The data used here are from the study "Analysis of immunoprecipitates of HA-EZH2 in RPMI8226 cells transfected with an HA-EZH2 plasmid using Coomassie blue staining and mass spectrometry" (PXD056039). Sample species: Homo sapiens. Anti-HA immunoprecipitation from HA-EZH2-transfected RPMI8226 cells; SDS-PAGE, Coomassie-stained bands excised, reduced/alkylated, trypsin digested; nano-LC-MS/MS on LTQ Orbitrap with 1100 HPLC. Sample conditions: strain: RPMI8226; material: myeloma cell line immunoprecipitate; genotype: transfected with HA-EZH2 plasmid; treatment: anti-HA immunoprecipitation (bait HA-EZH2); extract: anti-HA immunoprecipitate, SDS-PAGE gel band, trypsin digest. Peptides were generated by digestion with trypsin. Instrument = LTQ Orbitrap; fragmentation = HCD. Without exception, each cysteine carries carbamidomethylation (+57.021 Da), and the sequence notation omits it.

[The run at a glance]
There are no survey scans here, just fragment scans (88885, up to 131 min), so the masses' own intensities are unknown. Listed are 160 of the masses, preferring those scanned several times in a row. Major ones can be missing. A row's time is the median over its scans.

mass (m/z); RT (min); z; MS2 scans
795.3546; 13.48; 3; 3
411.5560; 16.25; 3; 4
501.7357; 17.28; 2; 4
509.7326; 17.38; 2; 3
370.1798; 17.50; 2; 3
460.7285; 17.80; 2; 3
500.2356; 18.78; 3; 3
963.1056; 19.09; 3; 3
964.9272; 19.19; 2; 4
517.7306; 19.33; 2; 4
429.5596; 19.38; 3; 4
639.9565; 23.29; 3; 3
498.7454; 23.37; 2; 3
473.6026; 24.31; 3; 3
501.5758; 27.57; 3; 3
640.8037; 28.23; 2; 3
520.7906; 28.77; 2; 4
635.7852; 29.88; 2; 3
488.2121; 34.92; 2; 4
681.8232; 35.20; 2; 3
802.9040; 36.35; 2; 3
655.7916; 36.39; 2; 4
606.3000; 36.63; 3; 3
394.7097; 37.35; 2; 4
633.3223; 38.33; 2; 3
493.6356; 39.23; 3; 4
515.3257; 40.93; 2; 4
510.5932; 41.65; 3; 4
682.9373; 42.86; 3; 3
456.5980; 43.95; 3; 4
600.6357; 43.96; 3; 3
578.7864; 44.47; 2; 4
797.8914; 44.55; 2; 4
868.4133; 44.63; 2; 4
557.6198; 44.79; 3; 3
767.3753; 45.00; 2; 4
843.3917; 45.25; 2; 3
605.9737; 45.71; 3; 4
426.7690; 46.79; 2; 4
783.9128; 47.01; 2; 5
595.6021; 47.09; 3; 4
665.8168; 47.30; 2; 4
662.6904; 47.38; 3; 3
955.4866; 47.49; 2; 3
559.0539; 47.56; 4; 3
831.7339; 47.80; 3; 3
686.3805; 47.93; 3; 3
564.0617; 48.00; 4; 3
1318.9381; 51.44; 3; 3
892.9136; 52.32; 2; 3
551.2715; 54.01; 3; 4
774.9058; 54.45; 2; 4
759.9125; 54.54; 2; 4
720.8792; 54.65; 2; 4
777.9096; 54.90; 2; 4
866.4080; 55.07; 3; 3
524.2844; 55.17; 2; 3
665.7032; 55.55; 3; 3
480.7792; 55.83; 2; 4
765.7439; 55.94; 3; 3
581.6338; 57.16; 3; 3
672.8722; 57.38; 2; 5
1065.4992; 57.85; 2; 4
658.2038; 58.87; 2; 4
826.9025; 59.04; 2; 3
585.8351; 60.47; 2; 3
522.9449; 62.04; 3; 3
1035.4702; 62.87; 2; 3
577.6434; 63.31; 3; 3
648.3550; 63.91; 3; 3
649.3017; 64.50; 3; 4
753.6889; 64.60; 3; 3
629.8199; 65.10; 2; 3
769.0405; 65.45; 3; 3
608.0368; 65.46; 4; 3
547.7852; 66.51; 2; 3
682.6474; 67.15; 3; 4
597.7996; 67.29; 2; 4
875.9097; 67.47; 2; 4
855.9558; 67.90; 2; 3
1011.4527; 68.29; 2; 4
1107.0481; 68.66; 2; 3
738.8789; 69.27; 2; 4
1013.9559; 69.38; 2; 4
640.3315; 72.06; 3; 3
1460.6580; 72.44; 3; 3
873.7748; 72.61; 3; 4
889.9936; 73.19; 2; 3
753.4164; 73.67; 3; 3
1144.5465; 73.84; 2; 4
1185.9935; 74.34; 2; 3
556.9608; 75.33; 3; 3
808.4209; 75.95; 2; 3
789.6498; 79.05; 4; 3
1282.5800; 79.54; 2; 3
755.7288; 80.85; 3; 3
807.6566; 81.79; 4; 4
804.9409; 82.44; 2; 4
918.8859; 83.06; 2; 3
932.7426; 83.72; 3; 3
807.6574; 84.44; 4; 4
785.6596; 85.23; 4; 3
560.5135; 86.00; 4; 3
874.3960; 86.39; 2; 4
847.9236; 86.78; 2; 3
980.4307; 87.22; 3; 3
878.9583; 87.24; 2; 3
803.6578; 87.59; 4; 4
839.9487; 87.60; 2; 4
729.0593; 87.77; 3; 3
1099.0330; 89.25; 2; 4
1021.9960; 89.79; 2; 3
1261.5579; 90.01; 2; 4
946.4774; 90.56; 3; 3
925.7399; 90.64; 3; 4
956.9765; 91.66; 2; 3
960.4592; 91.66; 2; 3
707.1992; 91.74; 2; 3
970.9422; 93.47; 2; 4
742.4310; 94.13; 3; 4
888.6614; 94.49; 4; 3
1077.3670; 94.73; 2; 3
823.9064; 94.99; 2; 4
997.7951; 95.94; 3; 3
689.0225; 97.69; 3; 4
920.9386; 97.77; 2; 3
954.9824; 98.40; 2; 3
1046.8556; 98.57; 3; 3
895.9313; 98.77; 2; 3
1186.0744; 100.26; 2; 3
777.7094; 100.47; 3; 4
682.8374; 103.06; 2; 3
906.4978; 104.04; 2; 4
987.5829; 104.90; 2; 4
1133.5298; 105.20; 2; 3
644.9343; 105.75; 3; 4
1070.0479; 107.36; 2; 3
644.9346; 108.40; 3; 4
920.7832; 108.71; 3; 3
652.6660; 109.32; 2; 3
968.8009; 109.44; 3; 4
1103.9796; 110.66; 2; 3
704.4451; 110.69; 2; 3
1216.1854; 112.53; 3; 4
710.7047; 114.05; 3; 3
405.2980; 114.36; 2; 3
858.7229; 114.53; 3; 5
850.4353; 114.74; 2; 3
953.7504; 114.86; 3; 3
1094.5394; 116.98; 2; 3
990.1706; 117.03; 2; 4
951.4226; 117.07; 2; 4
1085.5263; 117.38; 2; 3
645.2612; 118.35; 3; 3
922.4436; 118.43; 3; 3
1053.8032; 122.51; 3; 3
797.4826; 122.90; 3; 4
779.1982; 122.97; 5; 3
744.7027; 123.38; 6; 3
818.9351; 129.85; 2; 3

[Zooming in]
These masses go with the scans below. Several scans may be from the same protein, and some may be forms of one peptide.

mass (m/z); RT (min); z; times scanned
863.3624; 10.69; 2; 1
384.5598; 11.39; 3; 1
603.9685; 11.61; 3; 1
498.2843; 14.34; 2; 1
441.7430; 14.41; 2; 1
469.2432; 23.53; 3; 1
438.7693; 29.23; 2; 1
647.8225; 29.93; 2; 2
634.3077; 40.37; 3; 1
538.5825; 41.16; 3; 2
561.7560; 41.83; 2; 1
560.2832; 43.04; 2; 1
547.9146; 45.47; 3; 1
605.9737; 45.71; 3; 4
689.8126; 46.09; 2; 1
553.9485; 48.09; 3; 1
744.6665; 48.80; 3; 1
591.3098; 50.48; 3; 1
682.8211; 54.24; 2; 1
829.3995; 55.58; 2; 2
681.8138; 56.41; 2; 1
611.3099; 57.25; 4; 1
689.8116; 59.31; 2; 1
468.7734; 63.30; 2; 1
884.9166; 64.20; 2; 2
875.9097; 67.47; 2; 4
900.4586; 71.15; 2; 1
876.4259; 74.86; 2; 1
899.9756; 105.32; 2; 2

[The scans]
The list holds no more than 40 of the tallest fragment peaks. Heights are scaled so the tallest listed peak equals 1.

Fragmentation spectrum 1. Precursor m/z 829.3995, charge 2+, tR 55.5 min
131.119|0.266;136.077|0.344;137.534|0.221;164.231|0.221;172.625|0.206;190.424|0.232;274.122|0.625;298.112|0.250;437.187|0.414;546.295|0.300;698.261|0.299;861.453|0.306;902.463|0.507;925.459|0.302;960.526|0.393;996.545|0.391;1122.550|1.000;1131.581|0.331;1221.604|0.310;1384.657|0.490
Fragment matches:
  1122.550 y(9)
  274.122 b(2)
  902.463 y(7)
  1384.657 y(11)
  437.187 b(3)
  136.077 imm Y
  1221.604 y(10)
  546.295 y(4)
Candidate sequences:
1) LCYVGYNIEQE[+14.0157]QK | 35%

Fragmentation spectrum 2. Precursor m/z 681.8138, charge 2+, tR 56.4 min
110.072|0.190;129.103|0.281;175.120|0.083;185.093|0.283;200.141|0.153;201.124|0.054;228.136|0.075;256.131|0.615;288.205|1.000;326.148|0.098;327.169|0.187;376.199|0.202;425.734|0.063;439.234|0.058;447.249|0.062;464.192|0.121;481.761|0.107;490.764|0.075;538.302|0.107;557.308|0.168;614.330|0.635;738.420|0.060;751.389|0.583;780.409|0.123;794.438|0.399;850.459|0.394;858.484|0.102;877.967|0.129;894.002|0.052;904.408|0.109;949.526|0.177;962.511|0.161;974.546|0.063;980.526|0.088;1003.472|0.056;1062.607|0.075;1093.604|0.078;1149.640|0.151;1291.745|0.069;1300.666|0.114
Fragment matches:
  288.205 y(2)
  904.408 y(8)
  175.120 y(1)
  1003.472 y(9)
  201.124 a(2)
Candidate sequences:
1) DLMVGDEAS[+27.9949]ELR | 35%

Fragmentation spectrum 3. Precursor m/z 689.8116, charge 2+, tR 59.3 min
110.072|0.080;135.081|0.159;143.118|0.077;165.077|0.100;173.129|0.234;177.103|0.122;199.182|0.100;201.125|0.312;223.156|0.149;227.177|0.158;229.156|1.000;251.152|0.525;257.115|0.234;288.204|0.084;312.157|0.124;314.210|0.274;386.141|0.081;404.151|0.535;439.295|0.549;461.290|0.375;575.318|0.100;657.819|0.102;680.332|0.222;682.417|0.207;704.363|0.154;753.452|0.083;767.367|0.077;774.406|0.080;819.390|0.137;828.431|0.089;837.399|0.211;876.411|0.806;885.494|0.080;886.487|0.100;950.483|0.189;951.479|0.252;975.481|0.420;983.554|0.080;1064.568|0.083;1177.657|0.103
Fragment matches:
  876.411 y(8)
  404.151 b(3)
  975.481 y(9)
  257.115 b(2)
  704.363 y(6)
  819.390 y(7)
  657.819 parent-CH4SO^2+
  575.318 y(5)
  288.204 y(2)
  386.141 b(3)-H2O
Candidate sequences:
1) [+27.9949]-DLM[+15.9949]VGDEASELR | 75%

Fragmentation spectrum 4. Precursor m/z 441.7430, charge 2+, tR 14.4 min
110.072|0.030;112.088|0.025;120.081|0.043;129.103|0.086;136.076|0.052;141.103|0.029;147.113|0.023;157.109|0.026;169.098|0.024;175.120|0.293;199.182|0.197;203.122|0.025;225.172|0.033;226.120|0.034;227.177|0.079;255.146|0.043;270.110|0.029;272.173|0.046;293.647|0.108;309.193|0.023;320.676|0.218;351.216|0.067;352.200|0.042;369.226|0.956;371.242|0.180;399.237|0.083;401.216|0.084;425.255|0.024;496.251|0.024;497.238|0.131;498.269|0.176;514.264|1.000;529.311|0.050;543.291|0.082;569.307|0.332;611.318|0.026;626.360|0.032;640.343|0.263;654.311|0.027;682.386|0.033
Fragment matches:
  514.264 b(4)
  369.226 y(3)
  175.120 y(1)
  371.242 a(3)
  497.238 b(4)-NH3
  399.237 b(3)
  351.216 y(3)-H2O
  272.173 y(2)
  255.146 y(2)-NH3
  352.200 y(3)-NH3
  157.109 y(1)-H2O
  611.318 b(5)
  112.088 imm R-NH3
  496.251 b(4)-H2O
Candidate sequences:
1) RIEDPPR | 95%

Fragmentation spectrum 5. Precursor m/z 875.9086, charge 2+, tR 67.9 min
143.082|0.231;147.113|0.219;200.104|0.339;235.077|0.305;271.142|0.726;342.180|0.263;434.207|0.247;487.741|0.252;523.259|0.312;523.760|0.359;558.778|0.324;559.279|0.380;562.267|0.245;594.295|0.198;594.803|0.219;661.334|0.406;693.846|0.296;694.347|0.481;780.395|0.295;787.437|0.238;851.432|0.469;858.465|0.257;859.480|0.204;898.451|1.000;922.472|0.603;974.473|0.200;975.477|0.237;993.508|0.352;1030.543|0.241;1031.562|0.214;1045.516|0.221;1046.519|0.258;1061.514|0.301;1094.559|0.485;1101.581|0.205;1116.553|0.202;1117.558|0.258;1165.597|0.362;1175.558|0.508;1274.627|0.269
Fragment matches:
  898.451 y(8)
  1175.558 y(10)
  235.077 b(2)
  1061.514 y(9)
  1274.627 y(11)
Candidate sequences:
1) SM[+15.9949]LEVNYPMEN[-17.0265]GIVR | 35%

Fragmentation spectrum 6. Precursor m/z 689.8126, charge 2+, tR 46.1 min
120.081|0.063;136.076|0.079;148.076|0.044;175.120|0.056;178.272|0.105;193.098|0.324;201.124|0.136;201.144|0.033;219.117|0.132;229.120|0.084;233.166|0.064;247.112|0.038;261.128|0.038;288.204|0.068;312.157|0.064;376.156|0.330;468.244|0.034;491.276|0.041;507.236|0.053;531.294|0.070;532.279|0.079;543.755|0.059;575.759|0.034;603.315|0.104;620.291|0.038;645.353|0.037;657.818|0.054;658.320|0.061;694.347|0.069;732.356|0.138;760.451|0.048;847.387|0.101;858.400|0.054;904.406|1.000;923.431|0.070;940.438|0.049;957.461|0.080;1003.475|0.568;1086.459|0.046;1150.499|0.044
Fragment matches:
  904.406 y(8)
  1003.475 y(9)
  376.156 b(3)
  732.356 y(6)
  201.124 a(2)
  219.117 int(M[+15.9949]V-CO)
  603.315 y(5)
  847.387 y(7)
  229.120 b(2)
  532.279 y(4)
  288.204 y(2)
  312.157 b(3)-CH4SO
  658.320 parent-CH4SO^2+ isotope
  175.120 y(1)
  657.818 parent-CH4SO^2+
  261.128 int(LM[+15.9949])
  247.112 int(M[+15.9949]V)
  575.759 y(10)^2+
Candidate sequences:
1) DLM[+15.9949]VGDEAS[+27.9949]ELR | 90%

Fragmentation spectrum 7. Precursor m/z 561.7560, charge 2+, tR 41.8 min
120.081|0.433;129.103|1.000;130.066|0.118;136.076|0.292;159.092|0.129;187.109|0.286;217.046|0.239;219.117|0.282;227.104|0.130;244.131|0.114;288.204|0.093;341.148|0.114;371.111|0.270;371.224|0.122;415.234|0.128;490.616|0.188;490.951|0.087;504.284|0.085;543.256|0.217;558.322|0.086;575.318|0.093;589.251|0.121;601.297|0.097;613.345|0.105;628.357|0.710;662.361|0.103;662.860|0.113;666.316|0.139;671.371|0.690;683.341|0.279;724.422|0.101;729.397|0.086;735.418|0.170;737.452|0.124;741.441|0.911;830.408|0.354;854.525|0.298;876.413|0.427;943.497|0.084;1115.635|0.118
Fragment matches:
  876.413 y(8)
  219.117 a(2)
  288.204 y(2)
  575.318 y(5)
  504.284 y(4)
Candidate sequences:
1) M[+15.9949]VGDEASELR | 60%

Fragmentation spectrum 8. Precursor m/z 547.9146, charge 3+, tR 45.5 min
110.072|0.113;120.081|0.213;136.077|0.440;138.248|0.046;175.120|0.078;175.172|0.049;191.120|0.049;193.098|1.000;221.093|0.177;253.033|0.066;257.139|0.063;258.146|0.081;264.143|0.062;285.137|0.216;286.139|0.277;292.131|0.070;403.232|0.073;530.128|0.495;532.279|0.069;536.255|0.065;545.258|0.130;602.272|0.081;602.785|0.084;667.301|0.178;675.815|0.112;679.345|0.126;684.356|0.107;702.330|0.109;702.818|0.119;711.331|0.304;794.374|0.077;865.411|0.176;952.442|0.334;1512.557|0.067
Fragment matches:
  193.098 a(2)
  136.077 imm Y
  952.442 y(8)
  711.331 y(12)^2+
  120.081 imm F
  667.301 y(11)-NH3^2+
  221.093 b(2)
  865.411 y(7)
  545.258 y(9)^2+
  679.345 y(5)
  702.818 y(12)-NH3^2+
  110.072 imm H
  675.815 y(11)^2+
  702.330 y(12)-H2O^2+
  602.272 y(10)^2+
  175.120 y(1)
  794.374 y(6)
  403.232 y(3)
  292.131 b(3)
  532.279 y(4)
  536.255 y(9)-H2O^2+
Candidate sequences:
1) GYAFNHSADFET[+27.9949]VR | 90%

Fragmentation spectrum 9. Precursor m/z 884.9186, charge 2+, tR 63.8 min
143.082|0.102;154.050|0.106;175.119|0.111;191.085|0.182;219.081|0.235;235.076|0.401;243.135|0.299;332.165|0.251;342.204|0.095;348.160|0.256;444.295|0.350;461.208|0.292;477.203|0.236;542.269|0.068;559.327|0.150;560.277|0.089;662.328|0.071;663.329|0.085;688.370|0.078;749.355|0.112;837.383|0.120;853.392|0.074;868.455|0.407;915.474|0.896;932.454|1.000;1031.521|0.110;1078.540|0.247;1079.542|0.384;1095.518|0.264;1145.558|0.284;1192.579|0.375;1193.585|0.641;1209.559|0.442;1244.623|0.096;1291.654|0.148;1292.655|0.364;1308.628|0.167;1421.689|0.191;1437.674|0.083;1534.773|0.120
Fragment matches:
  1193.585 y(10)
  235.076 b(2)
  1079.542 y(9)
  1292.655 y(11)
  444.295 y(4)
  348.160 b(3)
  477.203 b(4)
  1421.689 y(12)
  559.327 y(5)
  1534.773 y(13)
  175.119 y(1)
  342.204 int(LEV)
  688.370 y(6)
  853.392 b(7)
Candidate sequences:
1) SM[+15.9949]LEVNYPMEN[+0.9840]GIVR | 90%
2) SM[+15.9949]LEVN[+0.9840]YPMENGIVR | 10%
These differ only in where the modification sits.

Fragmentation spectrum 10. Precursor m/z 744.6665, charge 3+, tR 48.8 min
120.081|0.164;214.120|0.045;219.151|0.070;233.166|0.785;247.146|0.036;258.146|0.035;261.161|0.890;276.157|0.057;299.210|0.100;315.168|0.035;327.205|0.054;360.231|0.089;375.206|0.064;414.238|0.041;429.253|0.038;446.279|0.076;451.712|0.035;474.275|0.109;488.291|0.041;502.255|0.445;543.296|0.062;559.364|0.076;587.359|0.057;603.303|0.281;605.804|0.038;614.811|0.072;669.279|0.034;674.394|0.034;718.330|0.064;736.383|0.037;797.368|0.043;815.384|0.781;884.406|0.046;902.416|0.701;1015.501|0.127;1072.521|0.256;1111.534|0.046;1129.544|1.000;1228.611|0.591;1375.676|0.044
Fragment matches:
  718.330 y(6)-NH3
  488.291 y(4)
Candidate sequences:
1) EVHQARLECDEECSALER picked at isotope +1 | 50%

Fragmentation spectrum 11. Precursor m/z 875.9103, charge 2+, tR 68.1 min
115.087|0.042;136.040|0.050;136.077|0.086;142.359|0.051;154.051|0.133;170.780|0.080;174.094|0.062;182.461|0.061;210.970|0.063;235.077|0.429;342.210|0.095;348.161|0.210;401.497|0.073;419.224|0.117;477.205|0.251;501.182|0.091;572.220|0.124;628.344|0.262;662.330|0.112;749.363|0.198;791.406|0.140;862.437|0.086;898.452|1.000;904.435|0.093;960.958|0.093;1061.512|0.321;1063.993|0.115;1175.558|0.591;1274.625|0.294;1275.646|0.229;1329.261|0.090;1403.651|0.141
Fragment matches:
  898.452 y(8)
  1175.558 y(10)
  235.077 b(2)
  1061.512 y(9)
  1274.625 y(11)
  477.205 b(4)
  348.161 b(3)
  136.077 imm Y
Candidate sequences:
1) SM[+15.9949]LEVNYPMEN[-17.0265]GIVR | 35%

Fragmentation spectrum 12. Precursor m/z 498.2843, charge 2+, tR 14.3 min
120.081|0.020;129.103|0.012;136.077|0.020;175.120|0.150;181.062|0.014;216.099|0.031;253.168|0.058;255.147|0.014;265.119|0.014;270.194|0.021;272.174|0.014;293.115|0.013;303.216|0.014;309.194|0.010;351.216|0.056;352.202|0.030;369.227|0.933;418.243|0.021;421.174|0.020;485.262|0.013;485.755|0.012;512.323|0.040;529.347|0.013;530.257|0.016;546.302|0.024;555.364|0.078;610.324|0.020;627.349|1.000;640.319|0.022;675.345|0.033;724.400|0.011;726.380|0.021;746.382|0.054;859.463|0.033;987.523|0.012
Relative to scan 4, the neutral mass is about 113.08 Da heavier. The peaks in common include scan 4's y(1), y(2) and y(3). Shifted by that mass: scan 4's b(3) to 512.323 (b(4) here), b(4) to 627.349 (b(5) here), b(5) to 724.400 (b(6) here).
Fragment matches:
  627.349 b(5)
  369.227 y(3)
  175.120 y(1)
  253.168 b(2)-NH3
  351.216 y(3)-H2O
  512.323 b(4)
  352.202 y(3)-NH3
  270.194 b(2)
  726.380 y(6)
  610.324 b(5)-NH3
  272.174 y(2)
  255.147 y(2)-NH3
  724.400 b(6)
Candidate sequences:
1) IRIEDPPR | 99%

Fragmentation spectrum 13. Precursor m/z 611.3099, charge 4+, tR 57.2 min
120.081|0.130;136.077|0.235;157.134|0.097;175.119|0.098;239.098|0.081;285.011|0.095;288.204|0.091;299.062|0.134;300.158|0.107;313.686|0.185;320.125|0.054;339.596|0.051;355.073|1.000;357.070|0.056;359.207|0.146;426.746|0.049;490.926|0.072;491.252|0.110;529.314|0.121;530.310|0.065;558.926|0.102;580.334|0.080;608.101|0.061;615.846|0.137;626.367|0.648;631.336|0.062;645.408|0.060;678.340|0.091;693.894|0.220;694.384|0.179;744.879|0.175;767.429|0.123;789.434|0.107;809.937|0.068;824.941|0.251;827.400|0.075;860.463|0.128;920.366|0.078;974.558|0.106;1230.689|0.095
Fragment matches:
  626.367 y(6)
  136.077 imm Y
  313.686 y(6)^2+
  744.879 b(14)-H2O^2+
  359.207 y(3)
  120.081 imm F
  529.314 y(5)
  789.434 y(7)
  175.119 y(1)
  827.400 b(15)^2+
  631.336 b(11)^2+
Candidate sequences:
1) SEFYKHIVLSGGSTM[+15.9949]YPGLPSR | 90%

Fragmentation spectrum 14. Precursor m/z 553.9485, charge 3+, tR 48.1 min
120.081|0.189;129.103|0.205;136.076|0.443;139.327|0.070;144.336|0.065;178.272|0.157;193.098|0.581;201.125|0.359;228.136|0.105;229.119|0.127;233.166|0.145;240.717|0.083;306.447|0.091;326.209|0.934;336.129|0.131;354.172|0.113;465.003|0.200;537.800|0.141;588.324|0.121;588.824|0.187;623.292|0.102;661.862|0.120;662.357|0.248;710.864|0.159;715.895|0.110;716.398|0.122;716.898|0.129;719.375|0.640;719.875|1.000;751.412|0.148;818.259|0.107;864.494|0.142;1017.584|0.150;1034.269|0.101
Fragment matches: nothing assigned
Candidate sequences: no confident match

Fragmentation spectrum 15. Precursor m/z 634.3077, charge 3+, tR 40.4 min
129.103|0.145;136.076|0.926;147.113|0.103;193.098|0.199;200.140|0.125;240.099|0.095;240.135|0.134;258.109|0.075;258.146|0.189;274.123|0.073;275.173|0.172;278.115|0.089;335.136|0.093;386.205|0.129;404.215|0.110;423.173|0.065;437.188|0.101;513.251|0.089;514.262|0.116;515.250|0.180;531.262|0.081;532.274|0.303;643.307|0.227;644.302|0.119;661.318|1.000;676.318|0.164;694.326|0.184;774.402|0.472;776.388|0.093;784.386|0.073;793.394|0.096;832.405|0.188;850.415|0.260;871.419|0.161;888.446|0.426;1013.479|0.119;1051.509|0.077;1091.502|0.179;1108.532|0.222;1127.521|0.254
Fragment matches:
  661.318 y(5)
  136.076 imm Y
  774.402 y(6)
  888.446 y(7)
  532.274 y(4)
  850.415 b(7)
  1127.521 b(9)
  643.307 y(5)-H2O
  1108.532 y(9)
  258.146 b(2)
  832.405 b(7)-H2O
  694.326 b(5)
  515.250 y(4)-NH3
  1091.502 y(9)-NH3
  275.173 y(2)
  676.318 b(5)-H2O
  871.419 y(7)-NH3
  129.103 y(1)-H2O
  240.135 b(2)-H2O
  386.205 y(3)-H2O
  1013.479 b(8)
  514.262 y(4)-H2O
  404.215 y(3)
  147.113 y(1)
  437.188 int(LCY)
  793.394 b(6)
  240.099 int(EQ-H2O)
  335.136 int(GYN)
  513.251 b(4)-H2O
  278.115 int(YN)
  531.262 b(4)
  1051.509 y(8)
  258.109 int(EQ)
  274.123 int(LC)
  423.173 int(CYV)
Candidate sequences:
1) EKLCYVGYNIEQEQK | 99%

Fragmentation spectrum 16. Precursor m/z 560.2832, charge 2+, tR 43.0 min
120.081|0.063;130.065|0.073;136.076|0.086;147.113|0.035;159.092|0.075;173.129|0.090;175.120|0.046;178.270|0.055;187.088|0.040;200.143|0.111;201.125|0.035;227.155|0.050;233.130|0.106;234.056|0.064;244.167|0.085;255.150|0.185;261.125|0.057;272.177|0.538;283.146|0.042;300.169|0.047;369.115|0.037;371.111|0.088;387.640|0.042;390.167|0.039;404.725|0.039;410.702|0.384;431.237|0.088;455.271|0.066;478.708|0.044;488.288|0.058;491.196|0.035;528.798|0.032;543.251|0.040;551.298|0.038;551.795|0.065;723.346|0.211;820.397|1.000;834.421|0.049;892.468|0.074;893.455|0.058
Fragment matches:
  820.397 y(7)
  272.177 a(2)
  410.702 y(7)^2+
  723.346 y(6)
  233.130 int(PY-CO)
  431.237 y(4)
  136.076 imm Y
  159.092 imm W
  261.125 int(PY)
  300.169 b(2)
  175.120 y(1)
  543.251 y(5)-NH3
  390.167 int(PYE)
Candidate sequences:
1) WLPYEAGQR | 98%

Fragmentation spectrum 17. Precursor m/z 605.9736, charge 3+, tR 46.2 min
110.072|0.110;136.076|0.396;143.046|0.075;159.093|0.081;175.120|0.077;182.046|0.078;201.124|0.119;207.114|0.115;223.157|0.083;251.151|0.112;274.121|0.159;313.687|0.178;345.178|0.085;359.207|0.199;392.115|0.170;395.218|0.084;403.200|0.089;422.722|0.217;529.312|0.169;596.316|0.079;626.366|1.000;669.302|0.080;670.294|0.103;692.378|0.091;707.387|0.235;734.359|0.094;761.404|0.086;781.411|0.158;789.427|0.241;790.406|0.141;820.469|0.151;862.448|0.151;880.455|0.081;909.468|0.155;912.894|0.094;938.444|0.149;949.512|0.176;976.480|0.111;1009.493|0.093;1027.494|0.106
Against scan 13, this peptide measures about 626.31 Da lighter. The peaks in common include that scan's y(1), y(3), y(5), y(6), y(6)^2+ and y(7).
Fragment matches:
  626.366 y(6)
  136.076 imm Y
  789.427 y(7)
  359.207 y(3)
  313.687 y(6)^2+
  529.312 y(5)
  862.448 b(9)-H2O
  251.151 b(2)
  110.072 imm H
  1027.494 b(10)
  692.378 b(7)
  761.404 b(8)-H2O
  395.218 y(7)^2+
  223.157 a(2)
  880.455 b(9)
  175.120 y(1)
Candidate sequences:
1) HIVLS[+27.9949]GGSTM[+15.9949]YPGLPSR | 75%
2) HIVLSGGS[+27.9949]TM[+15.9949]YPGLPSR | 5%
These differ only in where the modification sits.

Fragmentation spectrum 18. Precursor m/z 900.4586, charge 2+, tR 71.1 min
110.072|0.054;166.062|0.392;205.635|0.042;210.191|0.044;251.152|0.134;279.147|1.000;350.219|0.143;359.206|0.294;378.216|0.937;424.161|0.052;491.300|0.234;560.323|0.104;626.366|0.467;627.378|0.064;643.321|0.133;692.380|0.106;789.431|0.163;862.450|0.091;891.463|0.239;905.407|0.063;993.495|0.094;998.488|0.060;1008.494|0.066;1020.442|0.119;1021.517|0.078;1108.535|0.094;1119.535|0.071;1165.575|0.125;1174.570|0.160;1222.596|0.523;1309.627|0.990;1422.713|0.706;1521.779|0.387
Against scan 13, this peptide measures about 642.31 Da lighter. Recurring here: that scan's y(3), y(6) and y(7).
Fragment matches:
  279.147 b(2)
  1309.627 y(13)
  378.216 b(3)
  1422.713 y(14)
  1222.596 y(12)
  626.366 y(6)
  166.062 b(1)
  1521.779 y(15)
  359.206 y(3)
  891.463 parent-H2O^2+
  491.300 b(4)
  789.431 y(7)
  1174.570 b(11)
  350.219 a(3)
  251.152 a(2)
  1165.575 y(11)
  692.380 b(7)
  560.323 b(5)-H2O
  993.495 b(10)-H2O
  862.450 b(9)-H2O
  1021.517 y(9)
  110.072 imm H
Candidate sequences:
1) [+27.9949]-HIVLSGGSTMYPGLPSR | 90%

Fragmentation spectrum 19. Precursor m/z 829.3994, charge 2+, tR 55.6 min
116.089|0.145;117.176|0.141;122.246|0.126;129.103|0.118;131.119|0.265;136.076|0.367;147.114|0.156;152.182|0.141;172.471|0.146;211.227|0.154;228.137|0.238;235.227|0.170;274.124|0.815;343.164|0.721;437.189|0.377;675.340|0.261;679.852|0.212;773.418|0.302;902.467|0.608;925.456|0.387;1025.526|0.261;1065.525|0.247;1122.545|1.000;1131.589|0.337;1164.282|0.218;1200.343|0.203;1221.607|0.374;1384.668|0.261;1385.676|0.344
Fragment matches:
  1122.545 y(9)
  274.124 b(2)
  902.467 y(7)
  437.189 b(3)
  1221.607 y(10)
  136.076 imm Y
  1385.676 y(11) isotope
  675.340 y(5)
  1384.668 y(11)
  1065.525 y(8)
  228.137 int(NI)
  147.114 y(1)
  129.103 y(1)-H2O
Candidate sequences:
1) LCYVGYNIE[+14.0157]QEQK | 45%
2) LCYVGYNIEQE[+14.0157]QK | 45%
These differ only in where the modification sits.

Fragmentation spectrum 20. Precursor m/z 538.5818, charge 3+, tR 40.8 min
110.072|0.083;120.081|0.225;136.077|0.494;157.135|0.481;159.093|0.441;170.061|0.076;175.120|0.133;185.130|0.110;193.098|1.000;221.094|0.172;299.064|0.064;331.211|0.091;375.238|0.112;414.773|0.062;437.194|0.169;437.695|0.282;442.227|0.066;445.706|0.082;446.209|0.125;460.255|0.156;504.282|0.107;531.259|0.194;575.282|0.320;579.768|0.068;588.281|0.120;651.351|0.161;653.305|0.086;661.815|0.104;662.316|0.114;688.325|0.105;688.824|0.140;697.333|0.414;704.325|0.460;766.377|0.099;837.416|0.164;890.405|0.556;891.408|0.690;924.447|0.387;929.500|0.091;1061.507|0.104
Against scan 8, the neutral mass is about 28.00 Da lighter. Shared peaks include that scan's b(2) and y(1). Shifted by that mass: scan 8's y(3) to 375.238, y(4) to 504.282, y(5) to 651.351, y(6) to 766.377, y(7) to 837.416.
Fragment matches:
  193.098 a(2)
  136.077 imm Y
  697.333 y(12)^2+
  924.447 y(8)
  120.081 imm F
  531.259 y(9)^2+
  221.094 b(2)
  837.416 y(7)
  651.351 y(5)
  688.824 y(12)-NH3^2+
  175.120 y(1)
  588.281 y(10)^2+
  662.316 y(11)^2+ isotope
  375.238 y(3)
  504.282 y(4)
  688.325 y(12)-H2O^2+
  661.815 y(11)^2+
  1061.507 y(9)
  766.377 y(6)
  653.305 y(11)-NH3^2+
  110.072 imm H
  579.768 y(10)-NH3^2+
Candidate sequences:
1) GYAFNHSADFETVR | 99%
Probably mixed in: ALWEDEGVR, 2+, precursor 537.76. Ions: b(2) 185.130, y(3) 331.211, y(4) 460.255, y(5) 575.282, y(6) 704.325, y(7) 890.405

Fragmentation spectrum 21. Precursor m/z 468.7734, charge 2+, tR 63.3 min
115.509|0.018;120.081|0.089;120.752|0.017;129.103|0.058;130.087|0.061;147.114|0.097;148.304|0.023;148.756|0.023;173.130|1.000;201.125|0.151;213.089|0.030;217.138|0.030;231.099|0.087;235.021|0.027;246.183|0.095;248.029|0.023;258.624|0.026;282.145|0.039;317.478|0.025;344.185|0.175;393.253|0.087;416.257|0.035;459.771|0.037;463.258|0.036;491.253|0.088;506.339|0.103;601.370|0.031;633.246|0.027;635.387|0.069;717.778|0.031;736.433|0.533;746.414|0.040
Fragment matches:
  173.130 a(2)
  736.433 y(6)
  344.185 int(LTE)
  201.125 b(2)
  506.339 y(4)
  147.114 y(1)
  246.183 y(2)
  120.081 imm F
  491.253 int(TELF)
  393.253 y(3)
  231.099 int(TE)
  635.387 y(5)
  130.087 y(1)-NH3
  129.103 y(1)-H2O
  459.771 parent-H2O^2+
  416.257 y(7)-H2O^2+
  213.089 int(TE-H2O)
Candidate sequences:
1) SLTELFVK | 99%

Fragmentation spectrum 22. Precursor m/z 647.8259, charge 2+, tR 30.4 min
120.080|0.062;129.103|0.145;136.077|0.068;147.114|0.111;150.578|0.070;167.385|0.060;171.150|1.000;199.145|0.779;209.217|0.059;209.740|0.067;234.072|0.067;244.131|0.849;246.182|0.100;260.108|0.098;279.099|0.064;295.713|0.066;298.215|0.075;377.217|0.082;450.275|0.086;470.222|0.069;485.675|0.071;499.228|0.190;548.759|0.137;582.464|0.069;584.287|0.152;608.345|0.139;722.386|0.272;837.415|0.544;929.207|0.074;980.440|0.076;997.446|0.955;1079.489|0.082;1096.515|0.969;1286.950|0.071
Fragment matches:
  171.150 a(2)
  1096.515 y(10)
  997.446 y(9)
  199.145 b(2)
  837.415 y(8)
  722.386 y(7)
  499.228 y(9)^2+
  129.103 y(1)-H2O
  608.345 y(6)
  548.759 y(10)^2+
  147.114 y(1)
  246.182 y(2)
  260.108 int(VC)
  450.275 y(4)
  1079.489 y(10)-NH3
  298.215 b(3)
  120.080 imm F
Candidate sequences:
1) VVVCDNGTGFVK | 99%

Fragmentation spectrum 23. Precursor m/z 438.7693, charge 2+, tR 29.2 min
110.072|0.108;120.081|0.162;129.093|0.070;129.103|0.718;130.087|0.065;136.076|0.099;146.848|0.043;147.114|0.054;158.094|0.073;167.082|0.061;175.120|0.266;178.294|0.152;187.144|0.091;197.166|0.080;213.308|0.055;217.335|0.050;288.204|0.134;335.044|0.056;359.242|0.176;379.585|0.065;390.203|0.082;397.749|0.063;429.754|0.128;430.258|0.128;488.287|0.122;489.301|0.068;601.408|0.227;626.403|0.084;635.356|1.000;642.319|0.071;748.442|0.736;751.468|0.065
Fragment matches:
  635.356 y(5)
  748.442 y(6)
  175.120 y(1)
  359.242 y(3)
  120.081 imm F
  430.258 parent-NH3^2+
  488.287 y(4)
  390.203 int(LFE)
  158.094 y(1)-NH3
Candidate sequences:
1) KLFELAR | 95%

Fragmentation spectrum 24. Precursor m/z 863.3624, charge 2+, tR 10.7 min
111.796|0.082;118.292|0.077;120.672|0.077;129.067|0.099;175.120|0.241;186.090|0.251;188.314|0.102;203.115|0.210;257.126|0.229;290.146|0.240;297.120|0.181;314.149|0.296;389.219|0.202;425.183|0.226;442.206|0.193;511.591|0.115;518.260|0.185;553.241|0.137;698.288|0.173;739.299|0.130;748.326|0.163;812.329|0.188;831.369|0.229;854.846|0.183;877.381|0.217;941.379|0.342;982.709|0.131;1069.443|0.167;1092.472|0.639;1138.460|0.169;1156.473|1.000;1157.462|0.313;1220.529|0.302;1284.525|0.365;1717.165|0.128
Fragment matches:
  1156.473 y(9)
  1092.472 y(9)-CH4SO
  1284.525 y(10)
  941.379 y(7)
  1220.529 y(10)-CH4SO
  314.149 b(4)
  186.090 b(3)
  175.120 y(1)
  290.146 y(2)
  257.126 int(QQ)
  831.369 parent-CH4SO^2+
  425.183 b(5)-NH3
  877.381 y(7)-CH4SO
  389.219 y(3)
  442.206 b(5)
  812.329 y(6)
  518.260 y(4)
  854.846 parent-NH3^2+
  297.120 b(4)-NH3
  698.288 y(11)-NH3^2+
  1138.460 y(9)-H2O
  1069.443 y(8)
  553.241 b(6)-NH3
  129.067 b(2)
Candidate sequences:
1) GAGQQQSQEM[+15.9949]M[+15.9949]EVDR | 99%

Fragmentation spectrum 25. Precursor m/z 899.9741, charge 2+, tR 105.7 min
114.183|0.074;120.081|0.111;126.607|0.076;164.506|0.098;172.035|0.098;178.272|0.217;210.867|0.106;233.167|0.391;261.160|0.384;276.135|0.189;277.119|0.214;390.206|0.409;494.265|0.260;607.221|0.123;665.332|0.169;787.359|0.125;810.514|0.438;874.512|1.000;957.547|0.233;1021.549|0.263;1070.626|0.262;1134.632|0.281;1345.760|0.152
Fragment matches:
  874.512 y(8)
  810.514 y(8)-CH4SO
  390.206 b(3)
  233.167 a(2)
  261.160 b(2)
  1134.632 y(10)
  1021.549 y(9)
  1070.626 y(10)-CH4SO
  494.265 y(4)
  957.547 y(9)-CH4SO
  277.119 int(FE)
  276.135 int(FQ)
  665.332 b(5)
  1345.760 y(12)-CH4SO
  120.081 imm F
Candidate sequences:
1) IFEFQLM[+15.9949]PALVSM[+15.9949]LK | 90%

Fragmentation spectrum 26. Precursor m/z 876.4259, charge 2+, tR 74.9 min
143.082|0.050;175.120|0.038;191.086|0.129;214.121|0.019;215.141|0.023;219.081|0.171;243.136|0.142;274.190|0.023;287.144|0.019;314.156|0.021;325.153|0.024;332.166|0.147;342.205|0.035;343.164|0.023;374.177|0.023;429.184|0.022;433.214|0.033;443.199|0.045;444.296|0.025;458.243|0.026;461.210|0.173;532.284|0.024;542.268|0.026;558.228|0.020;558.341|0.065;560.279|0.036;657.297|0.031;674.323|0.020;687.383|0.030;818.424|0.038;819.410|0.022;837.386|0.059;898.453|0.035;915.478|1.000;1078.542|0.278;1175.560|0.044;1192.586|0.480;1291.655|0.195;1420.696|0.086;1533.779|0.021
Fragment matches:
  915.478 y(8)
  1192.586 y(10)
  1078.542 y(9)
  1291.655 y(11)
  461.210 b(4)
  219.081 b(2)
  332.166 b(3)
  243.136 int(LE)
  191.086 a(2)
  1420.696 y(12)
  558.341 y(5)
  837.386 b(7)
  443.199 b(4)-H2O
  1175.560 y(10)-NH3
  818.424 y(7)
  175.120 y(1)
  560.279 b(5)
  342.205 int(LEV)
  898.453 y(8)-NH3
  433.214 a(4)
  657.297 b(6)-NH3
  687.383 y(6)
  542.268 b(5)-H2O
  458.243 y(8)^2+
  444.296 y(4)
  532.284 a(5)
  325.153 int(EVN-H2O)
  274.190 y(2)
  374.177 int(MLE)
  343.164 int(EVN)
  215.141 int(LE-CO)
  1533.779 y(13)
  314.156 b(3)-H2O
  674.323 b(6)
  214.121 int(VN)
Candidate sequences:
1) SMLEVNYPMENGIVR | 99%

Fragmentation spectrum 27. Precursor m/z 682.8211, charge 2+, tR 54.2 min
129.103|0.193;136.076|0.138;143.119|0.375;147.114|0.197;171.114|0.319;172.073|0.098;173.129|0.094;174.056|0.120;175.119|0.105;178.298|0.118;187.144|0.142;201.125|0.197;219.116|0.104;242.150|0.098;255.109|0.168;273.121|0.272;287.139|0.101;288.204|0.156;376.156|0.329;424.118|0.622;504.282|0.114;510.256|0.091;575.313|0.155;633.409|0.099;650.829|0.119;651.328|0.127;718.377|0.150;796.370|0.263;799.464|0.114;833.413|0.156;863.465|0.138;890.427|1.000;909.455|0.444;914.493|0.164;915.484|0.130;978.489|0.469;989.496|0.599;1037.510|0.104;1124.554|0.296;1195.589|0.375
Against scan 6, this peptide measures about 13.98 Da lighter. The peaks in common include scan 6's b(3), y(1) and y(2). Shifted by that mass: scan 6's y(6) to 718.377, y(8) to 890.427, y(9) to 989.496.
Fragment matches:
  890.427 y(8)
  989.496 y(9)
  376.156 b(3)
  201.125 a(2)
  288.204 y(2)
  575.313 y(5)
  718.377 y(6)
  651.328 parent-CH4SO^2+ isotope
  650.829 parent-CH4SO^2+
  504.282 y(4)
  175.119 y(1)
Candidate sequences:
1) DLM[+15.9949]VGDE[+14.0157]ASELR | 90%

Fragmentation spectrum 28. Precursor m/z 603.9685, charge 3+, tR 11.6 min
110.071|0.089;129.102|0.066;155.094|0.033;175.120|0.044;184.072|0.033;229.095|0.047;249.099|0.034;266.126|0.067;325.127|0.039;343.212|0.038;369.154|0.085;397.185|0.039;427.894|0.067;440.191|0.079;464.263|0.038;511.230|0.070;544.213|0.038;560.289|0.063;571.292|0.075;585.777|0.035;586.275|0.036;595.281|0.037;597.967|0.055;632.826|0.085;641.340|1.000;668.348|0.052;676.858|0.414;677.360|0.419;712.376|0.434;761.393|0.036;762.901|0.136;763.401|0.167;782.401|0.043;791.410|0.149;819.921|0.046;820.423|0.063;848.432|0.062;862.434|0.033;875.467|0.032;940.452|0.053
Fragment matches:
  641.340 y(11)^2+
  712.376 y(13)^2+
  677.360 y(12)^2+ isotope
  676.858 y(12)^2+
  763.401 y(14)^2+ isotope
  791.410 y(15)^2+
  762.901 y(14)^2+
  632.826 y(11)-NH3^2+
  369.154 b(6)-H2O
  440.191 b(7)-H2O
  511.230 b(8)-H2O
  820.423 y(16)^2+ isotope
  848.432 y(17)^2+
  597.967 parent-H2O^3+
  668.348 y(12)-NH3^2+
  229.095 b(4)
  819.921 y(16)^2+
  175.120 y(1)
  782.401 y(15)-H2O^2+
  464.263 y(8)^2+
  343.212 y(3)
Candidate sequences:
1) GGGGGTAAPQELNNSRPAR | 99%

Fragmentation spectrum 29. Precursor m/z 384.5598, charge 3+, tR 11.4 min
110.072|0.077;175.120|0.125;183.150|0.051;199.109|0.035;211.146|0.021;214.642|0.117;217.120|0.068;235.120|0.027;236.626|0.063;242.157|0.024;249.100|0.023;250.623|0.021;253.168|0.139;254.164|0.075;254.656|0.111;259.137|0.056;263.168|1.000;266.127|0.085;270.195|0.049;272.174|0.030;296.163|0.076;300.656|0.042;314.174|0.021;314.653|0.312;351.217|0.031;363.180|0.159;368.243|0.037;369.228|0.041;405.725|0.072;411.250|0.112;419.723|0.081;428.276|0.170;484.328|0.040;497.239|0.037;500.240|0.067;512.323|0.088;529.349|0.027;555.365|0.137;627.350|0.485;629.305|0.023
Against scan 12, this peptide measures about 156.10 Da heavier. Shared peaks include that scan's b(2), b(4), b(5) and y(1). Shifted by that mass: scan 12's y(2) to 428.276 (y(3) here).
Fragment matches:
  263.168 y(4)^2+
  627.350 b(5)
  428.276 y(3)
  253.168 b(2)-NH3
  175.120 y(1)
  214.642 y(3)^2+
  411.250 y(3)-NH3
  254.656 y(4)-NH3^2+
  512.323 b(4)
  254.164 int(PR)
  270.195 b(2)
  484.328 a(4)
  351.217 int(PPR)
Candidate sequences:
1) IRIEDPPRR | 99%

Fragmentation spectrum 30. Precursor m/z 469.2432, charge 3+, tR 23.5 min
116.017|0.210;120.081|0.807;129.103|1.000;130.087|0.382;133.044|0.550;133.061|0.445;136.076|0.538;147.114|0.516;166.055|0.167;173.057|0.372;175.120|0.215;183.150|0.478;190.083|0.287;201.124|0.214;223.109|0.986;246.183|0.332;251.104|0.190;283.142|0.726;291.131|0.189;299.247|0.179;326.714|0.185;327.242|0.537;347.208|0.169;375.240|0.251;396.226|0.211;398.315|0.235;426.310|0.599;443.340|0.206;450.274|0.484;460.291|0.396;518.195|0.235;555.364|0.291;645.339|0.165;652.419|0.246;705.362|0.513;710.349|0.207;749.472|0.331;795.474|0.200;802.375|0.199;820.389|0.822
Against scan 22, this peptide measures about 111.07 Da heavier. Shared peaks include that scan's y(1), y(2) and y(4).
Fragment matches:
  129.103 y(1)-H2O
  820.389 y(8)
  120.081 imm F
  426.310 b(4)
  133.044 imm C(cam)
  327.242 b(3)
  147.114 y(1)
  705.362 y(7)
  450.274 y(4)
  130.087 y(1)-NH3
  246.183 y(2)
  375.240 y(3)-H2O
  398.315 a(4)
  802.375 y(8)-H2O
  299.247 a(3)
Candidate sequences:
1) KVVVCDN[-17.0265]GTGFVK | 70%

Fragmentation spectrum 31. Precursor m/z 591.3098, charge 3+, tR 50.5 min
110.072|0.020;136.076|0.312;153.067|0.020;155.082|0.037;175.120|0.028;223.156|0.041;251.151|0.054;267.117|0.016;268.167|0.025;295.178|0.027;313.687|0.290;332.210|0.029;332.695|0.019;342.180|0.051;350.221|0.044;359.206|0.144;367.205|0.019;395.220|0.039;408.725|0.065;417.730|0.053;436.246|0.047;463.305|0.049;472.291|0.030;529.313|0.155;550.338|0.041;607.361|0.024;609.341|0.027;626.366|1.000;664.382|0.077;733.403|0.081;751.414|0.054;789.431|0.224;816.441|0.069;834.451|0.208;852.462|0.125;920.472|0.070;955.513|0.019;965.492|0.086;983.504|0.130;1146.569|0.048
Relative to scan 18, this peptide measures about 28.00 Da lighter. The peaks in common include that scan's y(3), y(6) and y(7). Shifted by that mass: scan 18's b(2) to 251.151, b(3) to 350.221, b(4) to 463.305, b(7) to 664.382, b(11) to 1146.569.
Fragment matches:
  626.366 y(6)
  136.076 imm Y
  313.687 y(6)^2+
  789.431 y(7)
  834.451 b(9)-H2O
  529.313 y(5)
  359.206 y(3)
  983.504 b(10)
  852.462 b(9)
  965.492 b(10)-H2O
  733.403 b(8)-H2O
  664.382 b(7)
  920.472 y(8)
  751.414 b(8)
  251.151 b(2)
  417.730 b(9)-H2O^2+
  342.180 y(3)-NH3
  463.305 b(4)
  1146.569 b(11)
  350.221 b(3)
  550.338 b(5)
  223.156 a(2)
  395.220 y(7)^2+
  155.082 int(PG)
  472.291 y(4)
  332.210 b(3)-H2O
  175.120 y(1)
  609.341 y(6)-NH3
  295.178 b(6)-H2O^2+
  268.167 int(PGL)
  607.361 b(6)
  110.072 imm H
  955.513 a(10)
  332.695 b(7)^2+
  367.205 b(8)-H2O^2+
Candidate sequences:
1) HIVLSGGSTMYPGLPSR | 99%

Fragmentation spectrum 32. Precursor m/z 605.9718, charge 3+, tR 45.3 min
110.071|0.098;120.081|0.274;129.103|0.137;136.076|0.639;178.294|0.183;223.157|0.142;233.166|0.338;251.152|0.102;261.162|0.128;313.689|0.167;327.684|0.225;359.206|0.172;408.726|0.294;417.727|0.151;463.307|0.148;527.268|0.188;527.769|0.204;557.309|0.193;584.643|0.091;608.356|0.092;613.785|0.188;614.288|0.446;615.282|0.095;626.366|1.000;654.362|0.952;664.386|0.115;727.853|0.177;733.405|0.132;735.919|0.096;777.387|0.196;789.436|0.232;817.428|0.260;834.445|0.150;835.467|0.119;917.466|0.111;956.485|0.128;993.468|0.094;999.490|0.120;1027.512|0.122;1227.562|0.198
Fragment matches: nothing assigned
Candidate sequences: no peptide assigned

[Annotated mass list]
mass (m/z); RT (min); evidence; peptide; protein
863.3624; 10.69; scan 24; GAGQQQSQEM[+15.9949]M[+15.9949]EVDR; PPP1R7
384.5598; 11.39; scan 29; IRIEDPPRR; ACTR2
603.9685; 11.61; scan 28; GGGGGTAAPQELNNSRPAR; CUEDC1
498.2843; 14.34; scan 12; IRIEDPPR; ACTR2
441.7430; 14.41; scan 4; RIEDPPR; ACTR2
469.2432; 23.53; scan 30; KVVVCDN[-17.0265]GTGFVK (uncertain); ACTR2, if the peptide is right
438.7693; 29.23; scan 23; KLFELAR; CUEDC1
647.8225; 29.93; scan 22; VVVCDNGTGFVK; ACTR2
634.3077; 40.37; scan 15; EKLCYVGYNIEQEQK; ACTR2
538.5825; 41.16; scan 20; GYAFNHSADFETVR; ACTR2
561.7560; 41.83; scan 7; M[+15.9949]VGDEASELR (uncertain); ACTR2, if the peptide is right
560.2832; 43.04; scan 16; WLPYEAGQR; DSP
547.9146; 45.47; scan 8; GYAFNHSADFET[+27.9949]VR; ACTR2
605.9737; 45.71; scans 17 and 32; HIVLS[+27.9949]GGSTM[+15.9949]YPGLPSR (uncertain); ACTR2, if the peptide is right
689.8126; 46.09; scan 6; DLM[+15.9949]VGDEAS[+27.9949]ELR; ACTR2
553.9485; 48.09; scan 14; not assigned; -
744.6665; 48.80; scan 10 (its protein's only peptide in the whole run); EVHQARLECDEECSALER picked at isotope +1 (only a guess); NFX1, if the peptide is right (rests on one peptide)
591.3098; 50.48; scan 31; HIVLSGGSTMYPGLPSR; ACTR2
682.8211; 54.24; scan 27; DLM[+15.9949]VGDE[+14.0157]ASELR; ACTR2
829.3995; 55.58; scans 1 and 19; LCYVGYNIE[+14.0157]QEQK (site uncertain); ACTR2
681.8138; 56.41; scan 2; DLMVGDEAS[+27.9949]ELR (only a guess); ACTR2, if the peptide is right
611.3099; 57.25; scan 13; SEFYKHIVLSGGSTM[+15.9949]YPGLPSR; ACTR2
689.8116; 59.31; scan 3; [+27.9949]-DLM[+15.9949]VGDEASELR (uncertain); ACTR2, if the peptide is right
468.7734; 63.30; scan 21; SLTELFVK; TRNT1
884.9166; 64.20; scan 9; SM[+15.9949]LEVNYPMEN[+0.9840]GIVR (site uncertain); ACTR2
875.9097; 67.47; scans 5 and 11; SM[+15.9949]LEVNYPMEN[-17.0265]GIVR (only a guess); ACTR2, if the peptide is right
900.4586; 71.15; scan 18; [+27.9949]-HIVLSGGSTMYPGLPSR; ACTR2
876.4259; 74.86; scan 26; SMLEVNYPMENGIVR; ACTR2
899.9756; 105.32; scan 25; IFEFQLM[+15.9949]PALVSM[+15.9949]LK; PDCD2L

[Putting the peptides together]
- Scans 4, 6, 8, 9, 12, 13, 15, 18, 19, 20, 22, 26, 27, 29 and 31: 11 peptides of Actin-related protein 2 (ACTR2, P61160). These scans cover residues 8-19, 54-80, 201-214, 218-232, 295-316 and 342-350 of its 394 residues. Scans 1, 2, 3, 5, 7, 11, 17 and 30 may belong here too.
- Scans 23 and 28: 2 peptides of CUE domain-containing protein 1 (CUEDC1, Q9NWM3). These scans cover residues 22-40 and 318-324 of its 386 residues.